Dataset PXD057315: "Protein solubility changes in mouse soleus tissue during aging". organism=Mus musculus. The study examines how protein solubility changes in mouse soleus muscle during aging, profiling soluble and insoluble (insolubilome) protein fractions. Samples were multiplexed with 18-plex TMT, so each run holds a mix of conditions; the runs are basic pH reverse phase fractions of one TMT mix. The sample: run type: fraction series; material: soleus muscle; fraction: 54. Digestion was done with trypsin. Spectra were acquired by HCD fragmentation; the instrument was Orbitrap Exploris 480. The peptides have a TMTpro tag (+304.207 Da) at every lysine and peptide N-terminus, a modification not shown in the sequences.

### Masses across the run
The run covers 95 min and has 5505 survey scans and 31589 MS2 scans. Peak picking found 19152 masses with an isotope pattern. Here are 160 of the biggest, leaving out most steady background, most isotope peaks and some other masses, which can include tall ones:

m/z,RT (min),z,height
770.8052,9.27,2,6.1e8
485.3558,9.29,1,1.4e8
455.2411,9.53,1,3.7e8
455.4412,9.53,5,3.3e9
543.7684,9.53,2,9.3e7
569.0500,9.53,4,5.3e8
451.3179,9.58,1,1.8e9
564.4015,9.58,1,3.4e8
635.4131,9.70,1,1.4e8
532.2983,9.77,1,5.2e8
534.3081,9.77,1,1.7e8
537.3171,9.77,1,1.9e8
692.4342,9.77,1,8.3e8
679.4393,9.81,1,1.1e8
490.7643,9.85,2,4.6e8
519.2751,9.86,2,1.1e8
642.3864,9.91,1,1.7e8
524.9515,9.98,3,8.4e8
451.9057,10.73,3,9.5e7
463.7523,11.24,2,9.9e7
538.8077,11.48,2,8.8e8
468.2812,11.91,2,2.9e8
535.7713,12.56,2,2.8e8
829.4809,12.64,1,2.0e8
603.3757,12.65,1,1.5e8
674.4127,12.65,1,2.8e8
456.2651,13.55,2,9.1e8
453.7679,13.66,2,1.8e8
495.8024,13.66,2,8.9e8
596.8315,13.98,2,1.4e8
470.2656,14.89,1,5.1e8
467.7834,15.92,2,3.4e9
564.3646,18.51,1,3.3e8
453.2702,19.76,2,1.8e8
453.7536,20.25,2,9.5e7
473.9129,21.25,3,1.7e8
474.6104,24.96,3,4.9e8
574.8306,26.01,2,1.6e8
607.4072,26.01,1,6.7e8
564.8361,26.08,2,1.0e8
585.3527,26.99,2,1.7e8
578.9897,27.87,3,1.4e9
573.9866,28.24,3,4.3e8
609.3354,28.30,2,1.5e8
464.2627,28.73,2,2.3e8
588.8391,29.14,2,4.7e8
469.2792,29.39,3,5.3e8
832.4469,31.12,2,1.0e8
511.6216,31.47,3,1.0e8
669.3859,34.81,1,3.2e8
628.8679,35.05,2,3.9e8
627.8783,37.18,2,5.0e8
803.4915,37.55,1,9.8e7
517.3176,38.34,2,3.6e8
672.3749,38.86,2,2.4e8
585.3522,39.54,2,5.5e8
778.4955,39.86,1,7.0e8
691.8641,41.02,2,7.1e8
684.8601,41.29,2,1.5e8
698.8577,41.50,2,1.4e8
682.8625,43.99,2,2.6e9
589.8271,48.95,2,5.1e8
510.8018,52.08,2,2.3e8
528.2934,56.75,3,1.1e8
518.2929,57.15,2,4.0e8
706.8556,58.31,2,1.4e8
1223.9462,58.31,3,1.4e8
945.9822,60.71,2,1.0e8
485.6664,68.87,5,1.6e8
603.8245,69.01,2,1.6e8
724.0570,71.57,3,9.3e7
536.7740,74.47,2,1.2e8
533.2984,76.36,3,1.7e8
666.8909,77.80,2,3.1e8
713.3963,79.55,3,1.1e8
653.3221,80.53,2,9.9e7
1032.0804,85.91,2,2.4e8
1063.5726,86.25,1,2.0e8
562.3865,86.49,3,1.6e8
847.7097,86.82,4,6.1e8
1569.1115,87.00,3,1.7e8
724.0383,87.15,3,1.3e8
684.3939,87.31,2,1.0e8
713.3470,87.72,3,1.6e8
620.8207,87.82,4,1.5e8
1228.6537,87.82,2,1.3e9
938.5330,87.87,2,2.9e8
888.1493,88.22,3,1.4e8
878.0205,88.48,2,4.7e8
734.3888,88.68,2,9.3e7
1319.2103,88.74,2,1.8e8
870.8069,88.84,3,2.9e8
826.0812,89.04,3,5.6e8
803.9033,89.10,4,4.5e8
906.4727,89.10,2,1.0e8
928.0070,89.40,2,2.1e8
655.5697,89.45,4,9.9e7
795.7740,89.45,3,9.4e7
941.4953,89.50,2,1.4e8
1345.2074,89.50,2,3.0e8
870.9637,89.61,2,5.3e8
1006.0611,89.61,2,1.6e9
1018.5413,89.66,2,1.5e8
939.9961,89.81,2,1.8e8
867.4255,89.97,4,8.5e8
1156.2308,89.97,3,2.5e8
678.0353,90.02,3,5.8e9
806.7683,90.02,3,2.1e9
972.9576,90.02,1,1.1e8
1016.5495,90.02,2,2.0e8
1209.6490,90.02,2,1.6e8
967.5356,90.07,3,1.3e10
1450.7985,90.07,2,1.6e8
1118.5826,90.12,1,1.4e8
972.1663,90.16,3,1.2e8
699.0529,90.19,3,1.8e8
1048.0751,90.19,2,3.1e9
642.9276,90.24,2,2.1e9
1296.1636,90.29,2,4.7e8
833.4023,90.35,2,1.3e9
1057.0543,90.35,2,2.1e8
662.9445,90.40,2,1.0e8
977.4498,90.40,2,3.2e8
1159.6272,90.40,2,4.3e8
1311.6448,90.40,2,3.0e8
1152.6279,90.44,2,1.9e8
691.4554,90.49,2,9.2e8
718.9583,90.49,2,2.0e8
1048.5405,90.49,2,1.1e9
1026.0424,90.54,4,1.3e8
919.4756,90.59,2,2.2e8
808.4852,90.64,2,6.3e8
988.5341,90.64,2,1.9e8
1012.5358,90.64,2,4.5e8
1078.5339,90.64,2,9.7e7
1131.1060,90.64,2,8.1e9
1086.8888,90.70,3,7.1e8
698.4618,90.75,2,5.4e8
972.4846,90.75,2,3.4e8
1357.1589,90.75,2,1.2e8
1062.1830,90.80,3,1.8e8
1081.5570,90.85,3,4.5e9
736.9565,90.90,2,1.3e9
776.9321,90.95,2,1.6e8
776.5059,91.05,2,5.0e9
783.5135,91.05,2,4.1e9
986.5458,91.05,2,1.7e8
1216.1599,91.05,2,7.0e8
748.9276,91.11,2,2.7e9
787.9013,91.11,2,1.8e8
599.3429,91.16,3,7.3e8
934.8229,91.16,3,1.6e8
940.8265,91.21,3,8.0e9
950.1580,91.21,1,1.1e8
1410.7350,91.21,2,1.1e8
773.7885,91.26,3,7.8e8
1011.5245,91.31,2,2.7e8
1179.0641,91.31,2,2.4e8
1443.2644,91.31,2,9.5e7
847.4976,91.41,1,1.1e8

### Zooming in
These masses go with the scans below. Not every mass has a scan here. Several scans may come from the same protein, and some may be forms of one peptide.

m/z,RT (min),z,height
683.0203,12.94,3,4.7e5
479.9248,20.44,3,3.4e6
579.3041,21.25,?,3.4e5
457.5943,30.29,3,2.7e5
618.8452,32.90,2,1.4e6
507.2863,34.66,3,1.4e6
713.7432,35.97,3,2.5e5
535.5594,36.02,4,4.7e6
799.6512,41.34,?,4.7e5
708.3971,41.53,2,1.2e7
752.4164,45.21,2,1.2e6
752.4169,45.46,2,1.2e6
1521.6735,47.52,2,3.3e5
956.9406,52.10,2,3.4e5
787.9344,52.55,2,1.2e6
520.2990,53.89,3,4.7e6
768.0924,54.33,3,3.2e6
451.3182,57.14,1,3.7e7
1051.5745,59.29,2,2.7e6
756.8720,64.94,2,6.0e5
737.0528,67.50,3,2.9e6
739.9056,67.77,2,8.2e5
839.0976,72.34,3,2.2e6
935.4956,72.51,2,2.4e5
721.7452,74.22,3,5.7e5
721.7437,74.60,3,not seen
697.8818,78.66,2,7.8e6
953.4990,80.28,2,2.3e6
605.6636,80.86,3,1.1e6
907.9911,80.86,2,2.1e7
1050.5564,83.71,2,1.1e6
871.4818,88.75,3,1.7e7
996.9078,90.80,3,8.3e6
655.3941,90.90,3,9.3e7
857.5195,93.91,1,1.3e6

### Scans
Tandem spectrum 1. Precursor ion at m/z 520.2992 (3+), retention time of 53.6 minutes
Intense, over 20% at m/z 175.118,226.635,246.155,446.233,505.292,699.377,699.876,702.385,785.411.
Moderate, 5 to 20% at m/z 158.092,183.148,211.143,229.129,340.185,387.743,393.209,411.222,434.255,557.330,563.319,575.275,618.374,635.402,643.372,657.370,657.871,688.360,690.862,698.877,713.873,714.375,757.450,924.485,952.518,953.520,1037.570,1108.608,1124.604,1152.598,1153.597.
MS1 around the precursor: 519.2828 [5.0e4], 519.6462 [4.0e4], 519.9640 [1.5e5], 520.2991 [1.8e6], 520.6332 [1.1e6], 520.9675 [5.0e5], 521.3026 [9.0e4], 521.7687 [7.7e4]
Explained peaks:
ion	m/z
y(2)	246.155
y(7)	785.411
y(1)	175.118
b(2)	505.292
y(4)	446.233
b(7)++	557.330
y(1)-NH3	158.092
b(9)++ isotope	657.871
b(1)	434.255
y(5)	575.275
b(9)++	657.370
y(2)-NH3	229.129
y(10)++	563.319
b(4)-NH3	757.450
b(4)++	387.743
y(10)-NH3	1108.608
int(PL-CO)	183.148
int(PLE)	340.185
y(6)	688.360
int(PL)	211.143
y(9)-NH3	1037.570
y(8)-NH3	924.485
int(PLEA)	411.222
y(7)++	393.209
b(3)	618.374
Best hit: EALRPLEAEAR
How sure: near certain, 99%

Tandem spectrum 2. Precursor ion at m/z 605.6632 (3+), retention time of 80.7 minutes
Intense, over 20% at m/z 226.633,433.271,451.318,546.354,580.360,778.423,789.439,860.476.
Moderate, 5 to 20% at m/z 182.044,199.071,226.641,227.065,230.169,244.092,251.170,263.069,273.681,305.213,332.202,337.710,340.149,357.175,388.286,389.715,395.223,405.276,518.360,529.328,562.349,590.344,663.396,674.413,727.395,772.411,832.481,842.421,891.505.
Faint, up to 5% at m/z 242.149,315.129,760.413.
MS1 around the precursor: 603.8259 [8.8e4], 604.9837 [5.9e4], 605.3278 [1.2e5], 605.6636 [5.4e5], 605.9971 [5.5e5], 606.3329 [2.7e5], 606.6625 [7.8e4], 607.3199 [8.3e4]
Explained peaks:
ion	m/z
b(1)	433.271
b(4)	789.439
b(2)	546.354
y(1)	451.318
b(5)	860.476
y(2)	580.360
y(4)-CH4SO	778.423
int(QD)	244.092
y(3)-CH4SO	663.396
b(3)	674.413
tag ion	305.213
y(4)	842.421
int(DM[Oxidation])	263.069
int(IQD)	357.175
y(2)-H2O	562.349
a(2)	518.360
y(3)	727.395
a(1)	405.276
a(5)	832.481
b(2)-NH3	529.328
y(5)-CH4SO	891.505
b(4)-NH3	772.411
int(QDA)	315.129
int(IQ)	242.149
Best hit: QIQDAIDM[Oxidation]EK
How sure: near certain, 99%

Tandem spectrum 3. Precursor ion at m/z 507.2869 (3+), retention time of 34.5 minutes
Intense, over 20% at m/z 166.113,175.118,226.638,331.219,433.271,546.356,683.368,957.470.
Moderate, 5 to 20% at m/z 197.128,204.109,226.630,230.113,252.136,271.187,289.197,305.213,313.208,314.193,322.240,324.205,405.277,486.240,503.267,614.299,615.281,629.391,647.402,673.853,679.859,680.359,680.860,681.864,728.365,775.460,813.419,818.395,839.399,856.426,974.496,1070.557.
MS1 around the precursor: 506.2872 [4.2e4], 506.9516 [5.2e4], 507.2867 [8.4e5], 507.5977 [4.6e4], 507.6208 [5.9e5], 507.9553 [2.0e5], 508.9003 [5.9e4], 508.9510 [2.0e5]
Explained peaks:
ion	m/z
b(1)	433.271
y(1)	175.118
y(2)++	166.113
y(2)	331.219
b(2)	546.356
y(8)-NH3	957.470
y(2)-NH3	314.193
b(3)	647.402
y(4)++	252.136
y(5)-NH3	615.281
tag ion	305.213
y(6)-NH3	728.365
y(4)-NH3	486.240
y(2)-H2O	313.208
y(4)	503.267
y(9)-NH3	1070.557
y(7)-NH3	856.426
b(3)-H2O	629.391
b(4)	775.460
int(TQ)	230.113
y(8)	974.496
a(1)	405.277
y(5)-H2O	614.299
Best hit: QITQLEGDRR
How sure: near certain, 99%

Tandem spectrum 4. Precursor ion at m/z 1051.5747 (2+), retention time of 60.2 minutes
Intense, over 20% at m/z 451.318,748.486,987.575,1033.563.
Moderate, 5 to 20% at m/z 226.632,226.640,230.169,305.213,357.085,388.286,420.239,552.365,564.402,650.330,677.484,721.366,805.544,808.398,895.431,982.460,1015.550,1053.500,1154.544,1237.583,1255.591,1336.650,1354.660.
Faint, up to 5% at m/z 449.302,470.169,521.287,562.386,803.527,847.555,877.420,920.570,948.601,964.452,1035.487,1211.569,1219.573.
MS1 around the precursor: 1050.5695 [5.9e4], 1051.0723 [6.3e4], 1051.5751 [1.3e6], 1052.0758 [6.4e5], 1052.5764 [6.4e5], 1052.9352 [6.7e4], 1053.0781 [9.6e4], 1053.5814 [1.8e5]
Explained peaks:
ion	m/z
y(4)	748.486
y(1)	451.318
y(2)	552.365
b(10)-H2O	1237.583
b(11)-H2O	1336.650
b(4)	721.366
b(3)	650.330
b(1)	420.239
b(8)	1053.500
b(5)	808.398
tag ion	305.213
b(10)	1255.591
b(9)	1154.544
b(11)	1354.660
b(6)	895.431
b(7)	982.460
y(5)	847.555
b(7)-H2O	964.452
b(6)-H2O	877.420
b(2)	521.287
y(6)	948.601
b(8)-H2O	1035.487
Best hit: DTEASSSATTVPVTK
How sure: near certain, 99%

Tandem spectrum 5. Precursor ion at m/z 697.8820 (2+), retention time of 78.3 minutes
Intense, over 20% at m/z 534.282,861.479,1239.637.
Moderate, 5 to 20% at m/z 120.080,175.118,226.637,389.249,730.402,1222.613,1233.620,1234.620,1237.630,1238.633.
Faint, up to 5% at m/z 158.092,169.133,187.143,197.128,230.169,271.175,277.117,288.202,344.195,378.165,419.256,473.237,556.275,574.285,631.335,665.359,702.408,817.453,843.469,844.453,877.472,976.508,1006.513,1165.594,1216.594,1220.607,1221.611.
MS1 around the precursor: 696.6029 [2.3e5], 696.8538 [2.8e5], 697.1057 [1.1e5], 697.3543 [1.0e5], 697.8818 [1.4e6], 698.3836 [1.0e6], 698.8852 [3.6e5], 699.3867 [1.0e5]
Explained peaks:
ion	m/z
y(7)	861.479
b(2)	534.282
y(1)	175.118
b(4)	730.402
y(3)	389.249
imm. F	120.080
int(PV)	197.128
y(7)-NH3	844.453
int(PVFE)	473.237
b(5)	877.472
int(PV-CO)	169.133
b(1)	419.256
int(PVFET)	574.285
b(3)	631.335
a(4)	702.408
y(2)-NH3	271.175
y(7)-H2O	843.469
y(1)-NH3	158.092
b(6)	1006.513
y(5)	665.359
int(PVF)	344.195
y(2)	288.202
int(FET)	378.165
y(8)	976.508
int(FE)	277.117
Best hit: NDPVFETLR
How sure: near certain, 99%

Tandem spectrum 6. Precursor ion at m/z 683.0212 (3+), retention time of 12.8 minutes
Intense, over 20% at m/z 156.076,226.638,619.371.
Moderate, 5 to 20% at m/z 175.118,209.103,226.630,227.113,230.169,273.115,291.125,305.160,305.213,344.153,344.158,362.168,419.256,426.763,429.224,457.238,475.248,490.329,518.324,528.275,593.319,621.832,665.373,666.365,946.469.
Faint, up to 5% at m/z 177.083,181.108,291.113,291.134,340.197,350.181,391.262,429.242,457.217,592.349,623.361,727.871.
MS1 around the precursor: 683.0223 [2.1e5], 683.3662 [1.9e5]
Explained peaks:
ion	m/z
y(9)++	621.832
y(1)	175.118
tag ion	305.213
b(3)	593.319
y(5)++	426.763
y(11)++	727.871
Best hit: SNSPDSSTDTSGKR
How sure: very likely, 90%

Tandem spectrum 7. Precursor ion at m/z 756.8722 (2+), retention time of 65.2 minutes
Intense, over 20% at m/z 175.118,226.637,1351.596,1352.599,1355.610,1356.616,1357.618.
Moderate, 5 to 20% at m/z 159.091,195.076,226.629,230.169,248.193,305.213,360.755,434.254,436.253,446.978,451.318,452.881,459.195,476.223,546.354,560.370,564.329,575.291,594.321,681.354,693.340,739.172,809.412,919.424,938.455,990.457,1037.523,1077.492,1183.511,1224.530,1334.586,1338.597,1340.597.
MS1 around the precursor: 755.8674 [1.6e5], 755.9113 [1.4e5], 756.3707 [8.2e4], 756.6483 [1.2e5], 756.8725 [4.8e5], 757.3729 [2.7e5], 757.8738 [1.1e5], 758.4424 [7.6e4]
Explained peaks:
ion	m/z
y(1)	175.118
b(6)	938.455
y(9)	1077.492
y(4)	575.291
b(3)	594.321
b(1)	436.253
imm. W	159.091
y(7)	919.424
y(3)	476.223
tag ion	305.213
b(7)	1037.523
y(8)	990.457
b(5)	809.412
y(3)-NH3	459.195
b(4)	681.354
Best hit: MSASQEVWDR
How sure: near certain, 99%

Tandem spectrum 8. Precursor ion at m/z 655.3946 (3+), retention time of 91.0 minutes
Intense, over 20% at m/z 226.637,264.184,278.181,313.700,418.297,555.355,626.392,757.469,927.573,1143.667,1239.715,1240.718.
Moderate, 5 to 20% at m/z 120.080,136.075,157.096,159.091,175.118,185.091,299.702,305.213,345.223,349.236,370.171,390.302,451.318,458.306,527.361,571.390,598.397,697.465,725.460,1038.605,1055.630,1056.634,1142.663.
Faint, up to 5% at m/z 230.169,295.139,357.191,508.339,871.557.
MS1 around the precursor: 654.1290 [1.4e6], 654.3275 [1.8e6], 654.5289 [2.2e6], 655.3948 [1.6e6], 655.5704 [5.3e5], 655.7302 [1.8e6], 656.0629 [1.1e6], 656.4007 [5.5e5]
Explained peaks:
ion	m/z
b(2)++	278.181
b(1)	418.297
y(11) isotope	1240.718
b(3)	626.392
b(2)	555.355
y(11)	1239.715
b(3)++	313.700
y(10) isotope	1143.667
y(8)	927.573
y(6)	757.469
b(4)	725.460
y(10)	1142.663
a(1)	390.302
y(5)	571.390
y(1)	175.118
tag ion	305.213
int(PS-CO)	157.096
a(3)	598.397
y(4)	458.306
int(PSQG)	370.171
a(2)	527.361
y(9)	1055.630
imm. W	159.091
y(3)	345.223
int(PS)	185.091
y(9)-NH3	1038.605
a(4)	697.465
int(GLW)	357.191
Best hit: LHAVPSQGLWLLGLR
How sure: near certain, 99%

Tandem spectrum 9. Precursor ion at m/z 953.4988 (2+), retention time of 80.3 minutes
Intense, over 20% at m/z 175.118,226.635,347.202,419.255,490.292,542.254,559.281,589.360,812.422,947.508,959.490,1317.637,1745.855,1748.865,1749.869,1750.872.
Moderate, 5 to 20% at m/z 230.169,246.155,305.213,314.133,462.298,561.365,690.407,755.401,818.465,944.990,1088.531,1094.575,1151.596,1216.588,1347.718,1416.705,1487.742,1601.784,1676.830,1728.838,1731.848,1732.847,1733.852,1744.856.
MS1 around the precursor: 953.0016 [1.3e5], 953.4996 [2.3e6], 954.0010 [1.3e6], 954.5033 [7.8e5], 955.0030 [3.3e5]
Explained peaks:
ion	m/z
y(3)	347.202
b(2)	490.292
b(3)	589.360
b(1)	419.255
y(12)	1317.637
y(9)	959.490
y(5)	559.281
y(1)	175.118
b(6)	947.508
y(8)	812.422
y(5)-NH3	542.254
b(8)	1151.596
y(14)	1487.742
y(7)	755.401
b(4)	690.407
y(13)	1416.705
a(2)	462.298
y(11)	1216.588
y(10)	1088.531
b(7)	1094.575
a(3)	561.365
b(5)	818.465
prec-NH3++	944.990
tag ion	305.213
b(10)	1347.718
y(2)	246.155
int(PDT)	314.133
Best hit: NAVTQEFGPVPDTAR
How sure: near certain, 99%

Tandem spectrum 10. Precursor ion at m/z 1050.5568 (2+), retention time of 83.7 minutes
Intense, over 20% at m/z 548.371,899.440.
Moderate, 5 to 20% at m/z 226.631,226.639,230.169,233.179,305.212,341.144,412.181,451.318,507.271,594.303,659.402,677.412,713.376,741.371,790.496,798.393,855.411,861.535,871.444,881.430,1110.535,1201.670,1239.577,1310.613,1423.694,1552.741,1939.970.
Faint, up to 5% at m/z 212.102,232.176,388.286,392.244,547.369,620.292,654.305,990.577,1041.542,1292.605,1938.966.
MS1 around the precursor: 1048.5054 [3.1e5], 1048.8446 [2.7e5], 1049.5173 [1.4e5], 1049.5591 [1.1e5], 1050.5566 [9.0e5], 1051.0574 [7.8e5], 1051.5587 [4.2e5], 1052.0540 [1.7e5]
Explained peaks:
ion	m/z
y(2)	548.371
b(6)	899.440
b(5)	798.393
y(8)	1201.670
b(2)	507.271
y(3)-H2O	659.402
y(3)	677.412
y(1)	451.318
b(10)	1310.613
b(9)	1239.577
b(4)	741.371
a(6)	871.444
b(6)-H2O	881.430
b(12)	1552.741
b(3)	594.303
a(4)	713.376
b(11)	1423.694
int(PNEA)	412.181
int(PNE)	341.144
tag ion	305.212
y(4)	790.496
b(8)	1110.535
y(5)	861.535
int(PN)	212.102
b(1)	392.244
b(10)-H2O	1292.605
prec-H2O++	1041.542
y(6)	990.577
int(PNEAIE)	654.305
Best hit: SDSFGTPNEAIEPK
How sure: near certain, 99%

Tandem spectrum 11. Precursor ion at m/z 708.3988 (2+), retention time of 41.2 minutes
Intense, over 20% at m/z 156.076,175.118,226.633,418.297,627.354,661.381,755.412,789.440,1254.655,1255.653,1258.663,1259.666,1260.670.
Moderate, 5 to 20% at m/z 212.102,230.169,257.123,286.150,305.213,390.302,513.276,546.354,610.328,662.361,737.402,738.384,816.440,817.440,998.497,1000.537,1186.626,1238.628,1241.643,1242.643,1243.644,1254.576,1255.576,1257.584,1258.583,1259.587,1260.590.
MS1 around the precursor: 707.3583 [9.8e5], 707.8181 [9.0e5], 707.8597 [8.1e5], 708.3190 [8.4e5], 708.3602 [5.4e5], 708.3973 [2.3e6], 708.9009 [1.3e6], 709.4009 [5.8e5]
Explained peaks:
ion	m/z
y(6)	755.412
y(1)	175.118
b(3)	661.381
b(4)	789.440
b(1)	418.297
y(5)	627.354
y(6)-NH3	738.384
y(5)-NH3	610.328
y(8)	998.497
a(1)	390.302
b(2)	546.354
tag ion	305.213
y(2)-NH3	286.150
y(4)-NH3	513.276
b(6)	1000.537
Best hit: LQDQPNIQR
How sure: near certain, 99%

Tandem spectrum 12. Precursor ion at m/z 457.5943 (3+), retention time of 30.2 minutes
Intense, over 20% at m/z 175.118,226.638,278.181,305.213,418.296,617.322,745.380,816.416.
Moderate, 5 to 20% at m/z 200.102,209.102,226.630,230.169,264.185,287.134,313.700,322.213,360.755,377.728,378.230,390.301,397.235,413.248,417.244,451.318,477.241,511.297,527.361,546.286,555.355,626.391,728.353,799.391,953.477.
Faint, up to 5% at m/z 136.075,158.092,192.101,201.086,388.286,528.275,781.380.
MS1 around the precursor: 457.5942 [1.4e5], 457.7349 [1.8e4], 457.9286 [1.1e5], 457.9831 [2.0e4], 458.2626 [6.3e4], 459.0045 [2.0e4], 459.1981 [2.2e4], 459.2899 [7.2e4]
Explained peaks:
ion	m/z
b(1)	418.296
y(5)	617.322
b(2)++	278.181
y(1)	175.118
y(7)	816.416
y(6)	745.380
tag ion	305.213
a(1)	390.301
b(2)	555.355
y(3)	417.244
y(6)-NH3	728.353
y(4)	546.286
y(8)	953.477
b(5)++	413.248
y(2)-NH3	287.134
a(2)	527.361
y(8)++	477.241
b(3)++	313.700
b(3)	626.391
b(4)++	377.728
int(HA)	209.102
y(7)-NH3	799.391
int(AQ)	200.102
int(AE)	201.086
y(1)-NH3	158.092
y(4)-H2O	528.275
Best hit: LHAQAELER
How sure: near certain, 99%

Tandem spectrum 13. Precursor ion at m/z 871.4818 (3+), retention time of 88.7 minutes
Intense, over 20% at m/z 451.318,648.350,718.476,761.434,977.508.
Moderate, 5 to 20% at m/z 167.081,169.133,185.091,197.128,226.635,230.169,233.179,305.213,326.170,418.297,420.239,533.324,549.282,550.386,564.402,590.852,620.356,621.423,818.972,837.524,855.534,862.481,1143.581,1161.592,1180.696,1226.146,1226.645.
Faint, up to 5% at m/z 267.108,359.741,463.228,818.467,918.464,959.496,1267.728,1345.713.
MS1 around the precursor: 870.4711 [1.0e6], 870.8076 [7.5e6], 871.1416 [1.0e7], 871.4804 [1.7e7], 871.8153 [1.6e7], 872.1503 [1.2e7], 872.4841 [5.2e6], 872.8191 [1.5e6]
Explained peaks:
ion	m/z
y(4)	718.476
b(6)	977.508
b(3)	648.350
b(4)	761.434
y(1)	451.318
y(3)	621.423
b(2)	549.282
b(5)	862.481
y(7)-H2O++	533.324
tag ion	305.213
y(8)	1180.696
b(1)	420.239
b(8)	1161.592
b(8)-H2O	1143.581
int(PVE)	326.170
y(8)++	590.852
int(PS)	185.091
int(PV-CO)	169.133
y(5)	855.534
y(2)	564.402
int(PV)	197.128
a(3)	620.356
int(PS-H2O)	167.081
y(13)++ isotope	818.972
int(EH)	267.108
b(6)-H2O	959.496
int(PVEH)	463.228
b(10)	1345.713
y(13)++	818.467
y(9)	1267.728
y(4)++	359.741
Best hit: DEVLTDPSLASPVEHPGLK
How sure: near certain, 99%

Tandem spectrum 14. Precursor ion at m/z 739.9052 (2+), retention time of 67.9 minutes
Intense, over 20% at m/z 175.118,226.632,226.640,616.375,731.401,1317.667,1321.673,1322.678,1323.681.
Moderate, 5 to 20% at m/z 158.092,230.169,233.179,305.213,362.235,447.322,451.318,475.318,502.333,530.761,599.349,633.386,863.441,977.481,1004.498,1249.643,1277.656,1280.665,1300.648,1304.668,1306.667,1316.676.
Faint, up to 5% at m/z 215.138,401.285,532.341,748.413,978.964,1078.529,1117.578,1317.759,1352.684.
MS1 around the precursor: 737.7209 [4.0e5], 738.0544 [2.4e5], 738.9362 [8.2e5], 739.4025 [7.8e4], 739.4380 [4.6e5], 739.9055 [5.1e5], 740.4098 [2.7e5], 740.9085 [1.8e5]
Explained peaks:
ion	m/z
y(5)	616.375
y(1)	175.118
y(6)	731.401
b(6)	863.441
y(9)	1004.498
tag ion	305.213
y(4)	502.333
b(1)	362.235
b(4)	633.386
y(5)-NH3	599.349
y(1)-NH3	158.092
b(7)	977.481
a(2)	447.322
b(2)	475.318
y(3)	401.285
b(5)	748.413
b(3)	532.341
int(TL)	215.138
b(8)	1078.529
y(10)	1117.578
Best hit: GLGTDDNTLIR
How sure: near certain, 99%

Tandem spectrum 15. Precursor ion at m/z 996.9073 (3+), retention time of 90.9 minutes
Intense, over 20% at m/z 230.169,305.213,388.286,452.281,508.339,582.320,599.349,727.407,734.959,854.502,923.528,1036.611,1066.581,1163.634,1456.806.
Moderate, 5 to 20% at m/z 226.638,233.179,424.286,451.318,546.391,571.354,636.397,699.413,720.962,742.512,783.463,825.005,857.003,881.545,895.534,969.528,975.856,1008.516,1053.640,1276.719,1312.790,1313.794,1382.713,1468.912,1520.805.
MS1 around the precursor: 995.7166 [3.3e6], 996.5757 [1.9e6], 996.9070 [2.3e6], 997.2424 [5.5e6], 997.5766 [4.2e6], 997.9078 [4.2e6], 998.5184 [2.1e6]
Explained peaks:
ion	m/z
y(8)	1163.634
b(3)	727.407
b(7)++	734.959
b(1)	452.281
b(5)	923.528
tag ion	305.213
b(2)	599.349
y(8)++	582.320
y(5)	854.502
y(2)	508.339
y(11)-CH4SO	1456.806
b(6)	1036.611
y(7)	1066.581
y(1)	451.318
int(PVLK)	742.512
y(3)	636.397
y(4)	783.463
b(7)	1468.912
a(3)	699.413
a(1)	424.286
y(11)	1520.805
b(9)++	857.003
a(5)	895.534
a(2)	571.354
int(LK)	546.391
y(6)	969.528
y(9)	1276.719
Best hit: FFQPVLKPM[Oxidation]LPPDAFQGK
How sure: near certain, 99%

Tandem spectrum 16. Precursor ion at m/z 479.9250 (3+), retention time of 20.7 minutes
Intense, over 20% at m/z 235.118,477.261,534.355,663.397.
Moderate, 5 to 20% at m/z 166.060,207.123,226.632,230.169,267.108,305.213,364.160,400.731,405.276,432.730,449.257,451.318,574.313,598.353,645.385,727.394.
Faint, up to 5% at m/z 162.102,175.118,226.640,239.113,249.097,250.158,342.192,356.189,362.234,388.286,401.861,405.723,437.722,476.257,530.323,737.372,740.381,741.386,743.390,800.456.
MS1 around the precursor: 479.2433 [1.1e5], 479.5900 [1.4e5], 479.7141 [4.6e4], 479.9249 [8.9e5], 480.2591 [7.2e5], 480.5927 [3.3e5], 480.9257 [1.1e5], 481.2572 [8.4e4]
Explained peaks:
ion	m/z
b(2)	477.261
y(3)-CH4SO	663.397
y(2)-CH4SO	534.355
y(4)++	432.730
y(4)-CH4SO++	400.731
b(3)	574.313
y(1)	451.318
y(3)	727.394
y(2)	598.353
int(PHE)	364.160
tag ion	305.213
b(4)++	356.189
b(1)	362.234
y(4)-CH4SO	800.456
Best hit: GDPHEM[Oxidation]K
How sure: near certain, 99%

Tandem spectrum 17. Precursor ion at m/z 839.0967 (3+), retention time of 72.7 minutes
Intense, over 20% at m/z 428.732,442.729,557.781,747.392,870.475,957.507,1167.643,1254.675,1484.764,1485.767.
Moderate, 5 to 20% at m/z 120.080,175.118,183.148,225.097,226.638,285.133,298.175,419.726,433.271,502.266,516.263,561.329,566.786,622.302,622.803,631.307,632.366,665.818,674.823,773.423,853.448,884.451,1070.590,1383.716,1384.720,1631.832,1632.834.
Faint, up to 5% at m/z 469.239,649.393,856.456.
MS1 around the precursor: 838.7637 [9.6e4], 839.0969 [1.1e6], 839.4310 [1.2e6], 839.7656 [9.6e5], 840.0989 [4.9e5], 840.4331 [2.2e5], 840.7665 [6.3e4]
Explained peaks:
ion	m/z
b(5)	747.392
b(6)++	442.729
y(11)	1167.643
y(8)	870.475
y(12)	1254.675
y(9)	957.507
y(14) isotope	1485.767
y(14)	1484.764
b(8)-H2O++	557.781
b(7)++	516.263
b(10)-H2O++	665.818
y(13) isotope	1384.720
b(3)	561.329
b(8)++	566.786
y(13)	1383.716
b(4)	632.366
b(6)	884.451
y(1)	175.118
b(9)++	631.307
y(15) isotope	1632.834
b(10)++	674.823
y(10)	1070.590
b(9)-H2O++ isotope	622.803
b(9)-H2O++	622.302
y(8)-NH3	853.448
y(15)	1631.832
imm. F	120.080
y(7)	773.423
b(2)	433.271
int(SPL)	298.175
int(HF)	285.133
int(PGSQV)	469.239
a(6)	856.456
Best hit: GAQADHFTESPLSPGSQVQVR
How sure: near certain, 99%

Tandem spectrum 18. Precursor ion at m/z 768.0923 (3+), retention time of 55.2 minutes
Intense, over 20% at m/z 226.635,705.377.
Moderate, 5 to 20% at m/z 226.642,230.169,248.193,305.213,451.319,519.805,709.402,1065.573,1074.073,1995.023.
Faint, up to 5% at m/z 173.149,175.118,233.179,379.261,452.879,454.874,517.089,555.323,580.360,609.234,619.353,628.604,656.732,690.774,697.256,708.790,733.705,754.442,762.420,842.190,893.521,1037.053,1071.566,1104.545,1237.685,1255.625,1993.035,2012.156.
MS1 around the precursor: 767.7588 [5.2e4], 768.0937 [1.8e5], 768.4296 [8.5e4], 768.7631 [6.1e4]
Explained peaks:
ion	m/z
b(8)++	705.377
y(1)	451.319
b(4)++	519.805
tag ion	305.213
y(7)	1065.573
y(3)	709.402
y(5)	893.521
b(6)++	619.353
y(2)	580.360
b(5)++	555.323
prec-NH3+++	762.420
Best hit: GKDEAQGDLAEEK
How sure: near certain, 99%

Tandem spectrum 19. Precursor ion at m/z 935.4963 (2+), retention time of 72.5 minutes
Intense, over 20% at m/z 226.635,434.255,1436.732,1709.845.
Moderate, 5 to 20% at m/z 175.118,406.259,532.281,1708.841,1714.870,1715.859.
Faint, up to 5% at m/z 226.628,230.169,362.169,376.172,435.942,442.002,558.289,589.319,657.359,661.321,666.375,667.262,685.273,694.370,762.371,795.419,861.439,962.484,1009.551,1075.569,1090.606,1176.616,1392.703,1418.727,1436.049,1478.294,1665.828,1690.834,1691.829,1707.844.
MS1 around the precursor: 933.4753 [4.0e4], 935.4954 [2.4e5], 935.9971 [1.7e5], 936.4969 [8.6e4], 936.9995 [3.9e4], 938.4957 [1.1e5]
Explained peaks:
ion	m/z
y(13)	1436.732
b(1)	434.255
y(5)	532.281
a(1)	406.259
y(1)	175.118
y(10)	1075.569
a(3)	666.375
y(7)	762.371
y(8)	861.439
y(11)	1176.616
int(PYT)	362.169
b(6)	1009.551
b(7)-H2O	1090.606
b(3)	694.370
y(13)-H2O	1418.727
y(9)	962.484
y(6)	661.321
b(4)	795.419
Best hit: EPYTLTVTEGQTAR
How sure: near certain, 99%

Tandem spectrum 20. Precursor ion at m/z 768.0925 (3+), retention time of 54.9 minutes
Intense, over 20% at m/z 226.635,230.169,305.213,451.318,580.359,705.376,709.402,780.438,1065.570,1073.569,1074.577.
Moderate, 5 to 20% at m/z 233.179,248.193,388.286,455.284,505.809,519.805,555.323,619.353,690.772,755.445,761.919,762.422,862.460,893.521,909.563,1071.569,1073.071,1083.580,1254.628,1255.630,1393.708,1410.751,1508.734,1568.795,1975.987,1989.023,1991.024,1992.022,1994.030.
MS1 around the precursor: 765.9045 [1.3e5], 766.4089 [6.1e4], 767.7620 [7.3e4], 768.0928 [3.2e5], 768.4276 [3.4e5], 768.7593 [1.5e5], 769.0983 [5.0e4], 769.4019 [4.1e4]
The same precursor as scan 18 and at about the same time. Recurring here: that scan's b(5)++, b(6)++, b(8)++, y(1), y(2), y(3), y(5) and y(7).
Explained peaks:
ion	m/z
b(8)++	705.376
y(7)	1065.570
y(2)	580.359
y(3)	709.402
y(1)	451.318
tag ion	305.213
y(4)	780.438
prec-NH3+++	762.422
b(6)++	619.353
b(3)++	455.284
b(4)++	519.805
y(5)	893.521
b(3)	909.563
b(9)++	761.919
y(10)	1393.708
b(5)++	555.323
y(11)	1508.734
Best hit: GKDEAQGDLAEEK
How sure: near certain, 99%

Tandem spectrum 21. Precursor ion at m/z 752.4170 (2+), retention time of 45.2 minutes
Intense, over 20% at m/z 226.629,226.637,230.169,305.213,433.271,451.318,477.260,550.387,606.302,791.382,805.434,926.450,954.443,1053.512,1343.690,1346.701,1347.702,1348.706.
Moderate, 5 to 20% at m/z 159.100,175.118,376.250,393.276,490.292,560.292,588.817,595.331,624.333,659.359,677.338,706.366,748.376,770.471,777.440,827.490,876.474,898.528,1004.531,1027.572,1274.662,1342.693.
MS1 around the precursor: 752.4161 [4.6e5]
Explained peaks:
ion	m/z
y(1)	451.318
b(7)	954.443
b(8)	1053.512
b(2)	477.260
b(6)	791.382
tag ion	305.213
a(7)	926.450
b(3)	606.302
y(2)	550.387
y(5)	827.490
b(4)	677.338
y(4)	770.471
y(7)	1027.572
y(6)	898.528
Best hit: GDEAGGYVK
How sure: near certain, 99%

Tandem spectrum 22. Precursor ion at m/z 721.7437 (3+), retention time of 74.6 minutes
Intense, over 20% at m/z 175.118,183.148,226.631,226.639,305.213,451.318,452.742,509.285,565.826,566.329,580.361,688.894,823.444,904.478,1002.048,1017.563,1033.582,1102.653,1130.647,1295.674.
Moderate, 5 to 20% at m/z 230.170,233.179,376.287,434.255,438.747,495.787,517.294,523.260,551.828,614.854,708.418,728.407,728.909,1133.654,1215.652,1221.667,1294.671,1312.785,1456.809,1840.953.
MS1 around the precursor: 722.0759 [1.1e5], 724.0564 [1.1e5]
Explained peaks:
ion	m/z
b(5)++	452.742
y(1)	451.318
a(7)	1102.653
b(7)	1130.647
b(6)++	509.285
b(5)	904.478
b(7)++ isotope	566.329
y(2)	580.361
b(6)	1017.563
tag ion	305.213
y(6)	1033.582
y(4)	823.444
b(7)++	565.826
b(10)++ isotope	728.909
b(10)++	728.407
y(3)	708.418
y(6)++	517.294
Best hit: GRQEEILPLDQEK
How sure: near certain, 99%

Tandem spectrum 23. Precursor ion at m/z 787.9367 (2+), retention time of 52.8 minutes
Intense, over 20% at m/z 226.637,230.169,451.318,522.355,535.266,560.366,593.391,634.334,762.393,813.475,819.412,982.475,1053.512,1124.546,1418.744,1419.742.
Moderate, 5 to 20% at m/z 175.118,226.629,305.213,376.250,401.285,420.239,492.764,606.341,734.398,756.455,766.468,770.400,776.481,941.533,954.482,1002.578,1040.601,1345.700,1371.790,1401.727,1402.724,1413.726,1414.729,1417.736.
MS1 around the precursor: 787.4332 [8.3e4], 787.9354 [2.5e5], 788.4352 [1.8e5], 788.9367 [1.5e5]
Explained peaks:
ion	m/z
b(2)	535.266
y(3)	593.391
y(1)	451.318
b(6)	982.475
b(4)	762.393
y(5)	813.475
y(2)	522.355
b(3)	634.334
b(7)	1053.512
b(5)	819.412
b(8)	1124.546
b(1)	420.239
tag ion	305.213
y(6)	941.533
a(6)	954.482
y(4)	756.455
y(7)	1040.601
a(3)	606.341
a(4)	734.398
Best hit: DDVQGYAAK
How sure: near certain, 99%

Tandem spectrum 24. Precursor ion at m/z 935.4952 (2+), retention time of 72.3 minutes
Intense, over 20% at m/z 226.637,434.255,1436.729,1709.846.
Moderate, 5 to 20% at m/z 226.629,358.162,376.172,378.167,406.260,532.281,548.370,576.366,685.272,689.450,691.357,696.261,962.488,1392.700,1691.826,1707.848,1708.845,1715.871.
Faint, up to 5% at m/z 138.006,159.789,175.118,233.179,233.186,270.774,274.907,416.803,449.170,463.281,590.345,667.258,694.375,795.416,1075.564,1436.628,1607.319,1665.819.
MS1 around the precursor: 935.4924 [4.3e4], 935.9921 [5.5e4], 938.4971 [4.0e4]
The same precursor as scan 19 and at about the same time. Recurring here: scan 19's b(1), b(3), b(4), y(1), y(5), y(9), y(10) and y(13).
Explained peaks:
ion	m/z
y(13)	1436.729
b(1)	434.255
a(1)	406.260
y(5)	532.281
y(9)	962.488
b(4)	795.416
b(3)	694.375
y(1)	175.118
y(10)	1075.564
Best hit: EPYTLTVTEGQTAR
How sure: very likely, 90%

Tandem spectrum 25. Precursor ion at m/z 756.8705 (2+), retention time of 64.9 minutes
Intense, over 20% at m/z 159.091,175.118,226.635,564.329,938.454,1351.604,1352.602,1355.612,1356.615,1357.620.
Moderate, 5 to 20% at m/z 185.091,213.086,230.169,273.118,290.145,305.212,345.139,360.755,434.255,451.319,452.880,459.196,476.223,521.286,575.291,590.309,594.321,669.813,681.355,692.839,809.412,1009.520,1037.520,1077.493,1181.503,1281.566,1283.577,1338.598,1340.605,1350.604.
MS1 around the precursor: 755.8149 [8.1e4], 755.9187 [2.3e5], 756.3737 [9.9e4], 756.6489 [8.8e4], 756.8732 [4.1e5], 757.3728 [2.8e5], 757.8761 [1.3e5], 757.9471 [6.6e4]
Same precursor as scan 7 and at about the same time. The peaks in common include scan 7's b(4), b(5), b(6), b(7), y(1), y(3), y(4) and y(9).
Explained peaks:
ion	m/z
y(1)	175.118
b(6)	938.454
imm. W	159.091
y(9)	1077.493
y(4)	575.291
b(3)	594.321
y(2)-NH3	273.118
b(7)	1037.520
y(3)	476.223
int(SQE)	345.139
tag ion	305.212
b(5)	809.412
a(7)	1009.520
b(4)	681.355
y(3)-NH3	459.196
y(2)	290.145
Best hit: MSASQEVWDR
How sure: near certain, 99%

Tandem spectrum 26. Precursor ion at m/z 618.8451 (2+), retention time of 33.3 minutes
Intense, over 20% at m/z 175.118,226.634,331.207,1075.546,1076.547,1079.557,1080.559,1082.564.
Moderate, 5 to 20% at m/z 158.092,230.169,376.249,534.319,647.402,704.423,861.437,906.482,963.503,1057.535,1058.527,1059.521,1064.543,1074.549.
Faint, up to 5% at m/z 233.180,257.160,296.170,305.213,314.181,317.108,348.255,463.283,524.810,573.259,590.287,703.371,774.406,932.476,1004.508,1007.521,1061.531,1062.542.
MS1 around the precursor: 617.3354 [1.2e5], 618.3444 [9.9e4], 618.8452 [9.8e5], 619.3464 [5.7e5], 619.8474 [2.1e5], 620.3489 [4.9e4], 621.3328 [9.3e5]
Explained peaks:
ion	m/z
y(3)	331.207
y(1)	175.118
b(3)	534.319
b(4)	647.402
b(7)	906.482
b(8)	963.503
b(1)	376.249
y(9)	861.437
y(1)-NH3	158.092
b(5)	704.423
b(2)	463.283
y(6)	590.287
y(3)-NH3	314.181
a(1)	348.255
y(8)	774.406
y(6)-NH3	573.259
tag ion	305.213
int(GSDG)	317.108
y(2)-NH3	257.160
y(7)	703.371
Best hit: ASALGSDGVR
How sure: near certain, 99%

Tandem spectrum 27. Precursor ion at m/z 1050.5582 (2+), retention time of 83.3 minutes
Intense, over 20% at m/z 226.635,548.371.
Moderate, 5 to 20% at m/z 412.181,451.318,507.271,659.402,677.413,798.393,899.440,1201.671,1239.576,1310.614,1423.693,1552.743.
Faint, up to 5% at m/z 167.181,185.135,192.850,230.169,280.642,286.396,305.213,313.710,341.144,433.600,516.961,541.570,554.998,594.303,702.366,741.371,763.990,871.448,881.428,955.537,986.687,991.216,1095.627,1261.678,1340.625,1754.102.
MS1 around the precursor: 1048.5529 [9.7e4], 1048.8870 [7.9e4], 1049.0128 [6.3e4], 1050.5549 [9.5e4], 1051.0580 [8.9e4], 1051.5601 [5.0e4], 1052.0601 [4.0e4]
The same precursor as scan 10 and at about the same time. The peaks in common include scan 10's b(9), b(10), b(11), b(12), y(1), y(2), y(3) and y(8).
Explained peaks:
ion	m/z
y(2)	548.371
b(6)	899.440
b(2)	507.271
y(3)	677.413
b(5)	798.393
y(8)	1201.671
b(10)	1310.614
y(1)	451.318
y(3)-H2O	659.402
b(12)	1552.743
int(PNEA)	412.181
b(11)	1423.693
b(9)	1239.576
b(4)	741.371
b(3)	594.303
a(6)	871.448
int(PNE)	341.144
tag ion	305.213
b(6)-H2O	881.428
Best hit: SDSFGTPNEAIEPK
How sure: near certain, 99%

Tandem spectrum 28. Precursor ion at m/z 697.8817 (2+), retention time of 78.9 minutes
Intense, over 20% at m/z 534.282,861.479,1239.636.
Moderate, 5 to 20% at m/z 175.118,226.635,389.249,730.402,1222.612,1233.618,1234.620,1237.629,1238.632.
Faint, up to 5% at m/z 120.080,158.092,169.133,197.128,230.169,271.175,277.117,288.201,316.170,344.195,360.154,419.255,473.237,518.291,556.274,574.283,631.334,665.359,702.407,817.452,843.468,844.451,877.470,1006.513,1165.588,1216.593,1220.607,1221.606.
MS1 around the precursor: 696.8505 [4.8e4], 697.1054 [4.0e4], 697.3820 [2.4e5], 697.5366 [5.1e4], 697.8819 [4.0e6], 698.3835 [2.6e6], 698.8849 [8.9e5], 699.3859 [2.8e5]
Same precursor as scan 5. Shared peaks include that scan's b(4), b(5), b(6), y(1), y(2), y(3), y(5) and y(7).
Explained peaks:
ion	m/z
y(7)	861.479
b(2)	534.282
y(1)	175.118
b(4)	730.402
y(3)	389.249
imm. F	120.080
y(7)-NH3	844.451
int(PVFE)	473.237
y(1)-NH3	158.092
int(PV)	197.128
b(1)	419.255
int(PV-CO)	169.133
b(3)	631.334
b(5)	877.470
y(5)	665.359
int(FE)	277.117
y(2)-NH3	271.175
y(4)	518.291
int(PVFET)	574.283
a(4)	702.407
b(6)	1006.513
y(7)-H2O	843.468
y(2)	288.201
int(PVF)	344.195
Best hit: NDPVFETLR
How sure: near certain, 99%

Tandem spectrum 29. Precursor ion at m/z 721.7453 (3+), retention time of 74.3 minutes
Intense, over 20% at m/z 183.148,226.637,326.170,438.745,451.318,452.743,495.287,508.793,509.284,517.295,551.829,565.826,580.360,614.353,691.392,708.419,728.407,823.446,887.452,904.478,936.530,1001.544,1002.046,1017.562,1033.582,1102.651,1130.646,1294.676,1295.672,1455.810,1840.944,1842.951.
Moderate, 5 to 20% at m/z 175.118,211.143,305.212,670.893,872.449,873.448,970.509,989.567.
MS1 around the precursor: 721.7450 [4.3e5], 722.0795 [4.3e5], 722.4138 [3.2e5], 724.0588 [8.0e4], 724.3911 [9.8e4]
Same precursor as scan 22 and at about the same time. The peaks in common include scan 22's b(7)++, b(10)++, y(1), y(2), y(3), y(4), y(6) and y(6)++.
Explained peaks:
ion	m/z
b(5)++	452.743
b(7)++	565.826
b(6)++	509.284
y(1)	451.318
a(7)	1102.651
b(10)++	728.407
b(7)	1130.646
y(4)	823.446
y(6)	1033.582
b(5)	904.478
b(6)	1017.562
b(10)	1455.810
y(3)	708.419
y(2)	580.360
int(LP-CO)	183.148
b(5)-NH3	887.452
y(3)-NH3	691.392
b(8)++	614.353
int(PLD)	326.170
y(6)++	517.295
y(5)	936.530
b(9)++	670.893
tag ion	305.212
a(6)	989.567
int(LP)	211.143
Best hit: GRQEEILPLDQEK
How sure: near certain, 99%

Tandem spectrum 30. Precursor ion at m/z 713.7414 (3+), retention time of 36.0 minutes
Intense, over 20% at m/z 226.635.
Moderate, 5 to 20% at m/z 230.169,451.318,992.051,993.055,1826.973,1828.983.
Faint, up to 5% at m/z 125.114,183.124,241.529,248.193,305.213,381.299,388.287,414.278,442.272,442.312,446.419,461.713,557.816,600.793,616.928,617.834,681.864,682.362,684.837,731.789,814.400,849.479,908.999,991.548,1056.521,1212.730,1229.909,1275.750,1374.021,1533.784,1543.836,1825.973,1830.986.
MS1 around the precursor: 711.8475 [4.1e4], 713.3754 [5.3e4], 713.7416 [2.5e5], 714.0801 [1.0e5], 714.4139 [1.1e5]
Explained peaks:
ion	m/z
y(1)	451.318
y(10)++	849.479
b(7)	1056.521
tag ion	305.213
b(1)	442.272
b(5)	814.400
y(2)++	442.312
y(5)	1212.730
a(1)	414.278
Best hit: HGEEGIEAEKK
How sure: very likely, 90%

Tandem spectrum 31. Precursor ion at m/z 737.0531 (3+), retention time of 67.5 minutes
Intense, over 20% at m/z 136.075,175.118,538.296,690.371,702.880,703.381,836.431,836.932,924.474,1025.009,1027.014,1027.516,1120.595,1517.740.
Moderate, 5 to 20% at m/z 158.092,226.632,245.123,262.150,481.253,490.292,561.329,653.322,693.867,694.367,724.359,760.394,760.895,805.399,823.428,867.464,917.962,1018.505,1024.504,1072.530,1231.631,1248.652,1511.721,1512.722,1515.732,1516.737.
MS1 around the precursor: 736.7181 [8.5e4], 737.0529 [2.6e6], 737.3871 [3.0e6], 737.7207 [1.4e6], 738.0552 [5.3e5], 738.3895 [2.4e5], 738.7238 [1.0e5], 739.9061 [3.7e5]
Explained peaks:
ion	m/z
y(4)	538.296
y(10)	1120.595
b(13)++ isotope	836.932
b(13)++	836.431
y(12)++ isotope	703.381
y(1)	175.118
y(12)++	702.880
imm. Y	136.075
y(8)	924.474
b(4)	690.371
b(6)++	481.253
y(13)++ isotope	760.895
y(2)-NH3	245.123
b(5)	805.399
y(7)	823.428
b(3)	561.329
y(11)	1248.652
y(13)++	760.394
y(6)	724.359
y(12)-NH3++	694.367
b(2)	490.292
b(14)++	917.962
b(10)++	693.867
y(11)-NH3	1231.631
y(2)	262.150
y(5)	653.322
b(7)-NH3	1072.530
y(1)-NH3	158.092
Best hit: GQAEDRQPVTVADYISR
How sure: near certain, 99%

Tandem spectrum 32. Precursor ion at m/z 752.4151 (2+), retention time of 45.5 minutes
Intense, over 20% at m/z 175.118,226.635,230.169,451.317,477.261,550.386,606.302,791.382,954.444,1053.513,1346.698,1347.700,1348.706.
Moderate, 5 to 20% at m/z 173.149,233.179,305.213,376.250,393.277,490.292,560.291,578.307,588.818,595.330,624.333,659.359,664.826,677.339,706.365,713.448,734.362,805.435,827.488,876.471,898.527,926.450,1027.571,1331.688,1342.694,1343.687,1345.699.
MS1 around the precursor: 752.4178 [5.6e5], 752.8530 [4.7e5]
The same precursor as scan 21 and at about the same time. Recurring here: scan 21's b(6), b(7), b(8), y(1), y(2), y(5), y(6) and y(7).
Explained peaks:
ion	m/z
y(1)	451.317
b(2)	477.261
y(2)	550.386
b(7)	954.444
b(6)	791.382
b(8)	1053.513
b(3)	606.302
a(5)	706.365
b(4)	677.339
y(5)	827.488
a(7)	926.450
tag ion	305.213
y(6)	898.527
a(3)	578.307
b(5)	734.362
y(3)	713.448
y(7)	1027.571
Best hit: GDEAGGYVK
How sure: near certain, 99%

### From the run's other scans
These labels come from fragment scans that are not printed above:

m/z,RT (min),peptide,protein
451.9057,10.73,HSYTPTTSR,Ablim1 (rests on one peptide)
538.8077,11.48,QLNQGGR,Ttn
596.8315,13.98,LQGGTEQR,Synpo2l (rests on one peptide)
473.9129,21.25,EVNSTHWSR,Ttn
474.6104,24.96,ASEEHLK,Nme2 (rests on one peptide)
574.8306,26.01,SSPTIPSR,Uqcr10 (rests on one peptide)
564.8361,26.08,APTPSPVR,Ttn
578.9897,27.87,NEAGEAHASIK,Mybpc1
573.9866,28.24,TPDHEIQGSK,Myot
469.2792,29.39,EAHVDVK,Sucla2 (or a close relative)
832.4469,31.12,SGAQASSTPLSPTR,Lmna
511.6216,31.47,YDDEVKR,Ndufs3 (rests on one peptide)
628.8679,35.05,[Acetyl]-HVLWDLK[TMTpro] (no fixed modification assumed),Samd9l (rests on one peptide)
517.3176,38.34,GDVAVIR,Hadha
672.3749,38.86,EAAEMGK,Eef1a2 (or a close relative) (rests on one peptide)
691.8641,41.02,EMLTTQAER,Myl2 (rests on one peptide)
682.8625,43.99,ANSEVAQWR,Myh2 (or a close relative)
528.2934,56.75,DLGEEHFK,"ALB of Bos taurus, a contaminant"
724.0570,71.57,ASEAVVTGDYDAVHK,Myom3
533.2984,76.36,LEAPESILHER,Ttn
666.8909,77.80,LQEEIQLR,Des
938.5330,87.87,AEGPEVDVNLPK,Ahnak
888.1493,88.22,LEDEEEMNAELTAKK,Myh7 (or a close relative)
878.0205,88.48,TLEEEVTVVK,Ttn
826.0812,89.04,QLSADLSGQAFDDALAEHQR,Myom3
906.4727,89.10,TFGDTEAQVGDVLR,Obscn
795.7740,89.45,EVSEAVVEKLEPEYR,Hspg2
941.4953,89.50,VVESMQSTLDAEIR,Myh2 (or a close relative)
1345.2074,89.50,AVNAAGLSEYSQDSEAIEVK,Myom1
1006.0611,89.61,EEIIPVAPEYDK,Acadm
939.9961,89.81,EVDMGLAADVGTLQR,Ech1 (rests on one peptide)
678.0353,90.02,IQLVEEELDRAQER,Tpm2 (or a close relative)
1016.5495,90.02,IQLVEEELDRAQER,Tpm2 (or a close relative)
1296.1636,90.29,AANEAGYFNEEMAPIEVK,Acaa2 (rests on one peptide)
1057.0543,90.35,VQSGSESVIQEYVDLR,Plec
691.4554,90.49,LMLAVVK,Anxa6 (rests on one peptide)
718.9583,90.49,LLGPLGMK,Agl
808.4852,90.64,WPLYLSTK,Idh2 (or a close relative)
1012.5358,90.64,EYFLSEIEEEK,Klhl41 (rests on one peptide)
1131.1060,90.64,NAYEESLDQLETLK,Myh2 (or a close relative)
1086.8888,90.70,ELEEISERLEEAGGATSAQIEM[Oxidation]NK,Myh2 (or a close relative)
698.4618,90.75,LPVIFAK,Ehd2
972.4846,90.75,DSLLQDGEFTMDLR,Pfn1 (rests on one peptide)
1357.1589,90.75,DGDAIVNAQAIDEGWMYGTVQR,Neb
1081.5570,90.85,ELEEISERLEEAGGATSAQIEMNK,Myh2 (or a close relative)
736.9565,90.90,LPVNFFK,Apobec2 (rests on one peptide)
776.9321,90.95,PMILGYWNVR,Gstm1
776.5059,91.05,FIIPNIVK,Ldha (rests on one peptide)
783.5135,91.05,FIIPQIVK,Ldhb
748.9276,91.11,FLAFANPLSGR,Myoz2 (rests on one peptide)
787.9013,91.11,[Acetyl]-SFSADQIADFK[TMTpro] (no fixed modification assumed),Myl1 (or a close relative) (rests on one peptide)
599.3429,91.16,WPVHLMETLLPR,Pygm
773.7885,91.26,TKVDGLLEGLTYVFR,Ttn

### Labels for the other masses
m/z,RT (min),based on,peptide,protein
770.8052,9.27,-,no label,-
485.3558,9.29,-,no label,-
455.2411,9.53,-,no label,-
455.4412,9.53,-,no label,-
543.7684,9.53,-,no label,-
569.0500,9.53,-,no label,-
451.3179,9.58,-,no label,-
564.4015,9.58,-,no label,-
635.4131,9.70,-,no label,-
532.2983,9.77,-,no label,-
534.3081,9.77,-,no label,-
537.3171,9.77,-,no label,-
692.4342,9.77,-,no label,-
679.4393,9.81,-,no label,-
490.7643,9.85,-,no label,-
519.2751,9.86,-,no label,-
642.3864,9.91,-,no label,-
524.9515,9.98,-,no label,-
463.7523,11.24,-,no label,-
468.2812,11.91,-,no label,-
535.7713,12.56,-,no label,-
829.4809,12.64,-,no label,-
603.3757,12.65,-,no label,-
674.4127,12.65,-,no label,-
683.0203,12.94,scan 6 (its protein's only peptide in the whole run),SNSPDSSTDTSGKR,Mtpap (rests on one peptide)
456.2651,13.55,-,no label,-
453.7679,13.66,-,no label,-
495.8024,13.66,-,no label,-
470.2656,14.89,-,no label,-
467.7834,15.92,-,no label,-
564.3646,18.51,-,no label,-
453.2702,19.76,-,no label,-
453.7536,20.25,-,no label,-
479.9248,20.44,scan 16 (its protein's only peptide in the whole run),GDPHEM[Oxidation]K,Ndufa10 (rests on one peptide)
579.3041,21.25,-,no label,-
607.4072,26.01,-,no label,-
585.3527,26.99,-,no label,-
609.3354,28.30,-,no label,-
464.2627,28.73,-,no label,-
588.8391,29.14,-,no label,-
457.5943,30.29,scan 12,LHAQAELER,Sync
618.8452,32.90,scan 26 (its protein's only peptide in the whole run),ASALGSDGVR,Myo1c (rests on one peptide)
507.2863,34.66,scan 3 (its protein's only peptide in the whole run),QITQLEGDRR,Stx8 (rests on one peptide)
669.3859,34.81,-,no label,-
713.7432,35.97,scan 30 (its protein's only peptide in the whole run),HGEEGIEAEKK,Armt1 (rests on one peptide)
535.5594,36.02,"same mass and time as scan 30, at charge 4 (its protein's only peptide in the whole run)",HGEEGIEAEKK,Armt1 (rests on one peptide)
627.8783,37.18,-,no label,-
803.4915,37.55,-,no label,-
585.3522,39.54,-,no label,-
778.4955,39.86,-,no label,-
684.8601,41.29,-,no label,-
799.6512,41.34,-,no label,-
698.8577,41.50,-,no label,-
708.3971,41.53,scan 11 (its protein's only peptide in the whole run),LQDQPNIQR,Pzp (rests on one peptide)
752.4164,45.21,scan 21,GDEAGGYVK,Stac3
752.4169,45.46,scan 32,GDEAGGYVK,Stac3
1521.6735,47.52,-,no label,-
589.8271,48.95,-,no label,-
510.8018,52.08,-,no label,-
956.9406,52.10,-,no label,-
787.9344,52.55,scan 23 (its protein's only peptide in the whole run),DDVQGYAAK,Ap2a1 (or a close relative) (rests on one peptide)
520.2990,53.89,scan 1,EALRPLEAEAR,Sync
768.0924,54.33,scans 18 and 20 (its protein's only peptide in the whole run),GKDEAQGDLAEEK,Smtnl1 (rests on one peptide)
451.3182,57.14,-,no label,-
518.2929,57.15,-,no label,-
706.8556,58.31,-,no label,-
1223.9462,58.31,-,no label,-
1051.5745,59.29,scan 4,DTEASSSATTVPVTK,Cmya5
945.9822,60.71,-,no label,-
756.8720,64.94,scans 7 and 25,MSASQEVWDR,Cmya5
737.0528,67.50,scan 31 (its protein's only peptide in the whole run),GQAEDRQPVTVADYISR,Fxr1 (rests on one peptide)
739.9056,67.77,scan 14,GLGTDDNTLIR,Anxa4
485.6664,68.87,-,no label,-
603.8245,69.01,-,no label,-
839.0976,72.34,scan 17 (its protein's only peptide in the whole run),GAQADHFTESPLSPGSQVQVR,Aarsd1 (rests on one peptide)
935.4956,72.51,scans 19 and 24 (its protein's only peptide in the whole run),EPYTLTVTEGQTAR,Hmcn2 (rests on one peptide)
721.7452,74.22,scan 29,GRQEEILPLDQEK,Ttn
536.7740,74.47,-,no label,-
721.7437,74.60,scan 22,GRQEEILPLDQEK,Ttn
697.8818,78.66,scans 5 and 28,NDPVFETLR,Stac3
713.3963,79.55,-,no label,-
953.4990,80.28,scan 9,NAVTQEFGPVPDTAR,Aco2
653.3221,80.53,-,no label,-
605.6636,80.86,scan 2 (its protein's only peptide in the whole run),QIQDAIDM[Oxidation]EK,Atp5pb (rests on one peptide)
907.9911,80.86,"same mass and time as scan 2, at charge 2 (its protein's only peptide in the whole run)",QIQDAIDM[Oxidation]EK,Atp5pb (rests on one peptide)
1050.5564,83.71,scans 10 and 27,SDSFGTPNEAIEPK,Ttn (or a close relative)
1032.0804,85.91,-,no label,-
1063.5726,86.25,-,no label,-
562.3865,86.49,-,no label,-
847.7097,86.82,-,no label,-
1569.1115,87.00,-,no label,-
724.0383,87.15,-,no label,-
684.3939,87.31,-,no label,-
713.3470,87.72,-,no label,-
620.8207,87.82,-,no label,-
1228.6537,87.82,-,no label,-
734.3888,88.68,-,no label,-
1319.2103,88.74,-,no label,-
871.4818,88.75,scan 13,DEVLTDPSLASPVEHPGLK,Cmya5
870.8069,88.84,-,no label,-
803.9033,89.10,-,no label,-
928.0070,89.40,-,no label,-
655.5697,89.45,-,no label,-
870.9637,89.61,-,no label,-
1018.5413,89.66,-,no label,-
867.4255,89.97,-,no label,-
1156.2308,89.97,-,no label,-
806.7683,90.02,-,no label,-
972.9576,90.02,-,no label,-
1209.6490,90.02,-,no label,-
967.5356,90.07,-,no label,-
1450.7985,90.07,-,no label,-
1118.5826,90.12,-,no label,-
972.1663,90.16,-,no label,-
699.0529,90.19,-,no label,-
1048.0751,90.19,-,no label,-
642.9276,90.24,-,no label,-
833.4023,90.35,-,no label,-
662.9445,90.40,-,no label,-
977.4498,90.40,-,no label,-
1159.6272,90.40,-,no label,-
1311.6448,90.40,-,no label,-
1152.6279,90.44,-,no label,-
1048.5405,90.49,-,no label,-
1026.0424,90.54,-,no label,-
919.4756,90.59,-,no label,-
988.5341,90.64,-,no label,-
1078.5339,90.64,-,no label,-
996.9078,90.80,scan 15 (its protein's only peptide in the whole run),FFQPVLKPM[Oxidation]LPPDAFQGK,Decr1 (rests on one peptide)
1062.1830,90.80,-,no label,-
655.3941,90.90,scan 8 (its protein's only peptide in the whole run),LHAVPSQGLWLLGLR,Trim72 (rests on one peptide)
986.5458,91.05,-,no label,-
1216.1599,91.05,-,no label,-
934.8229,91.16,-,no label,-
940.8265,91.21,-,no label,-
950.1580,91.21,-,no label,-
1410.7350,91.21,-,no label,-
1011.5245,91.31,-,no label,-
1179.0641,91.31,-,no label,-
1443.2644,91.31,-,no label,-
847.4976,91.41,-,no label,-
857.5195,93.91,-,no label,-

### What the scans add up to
- Scans 1 and 12: 2 peptides of Syncoilin (Sync, Q9EPM5). These scans cover residues 213-221 and 362-372 of its 470 residues.
- Scans 4, 7, 13 and 25: 3 peptides of Cardiomyopathy-associated protein 5 (Cmya5, Q70KF4). These scans cover residues 1519-1533, 1544-1562 and 3147-3156 of its 3739 residues.
- Scans 5, 21, 28 and 32: 2 peptides of SH3 and cysteine-rich domain-containing protein 3 (Stac3, Q8BZ71). These scans cover residues 169-177 and 334-342 of its 360 residues.
- Scans 10, 22, 27 and 29: 2 peptides of Isoform 3 of Titin (Ttn, A2ASS6-3). These scans cover residues 4499-4511 and 5068-5081 of its 5508 residues. 1 of the peptides could also come from a close relative.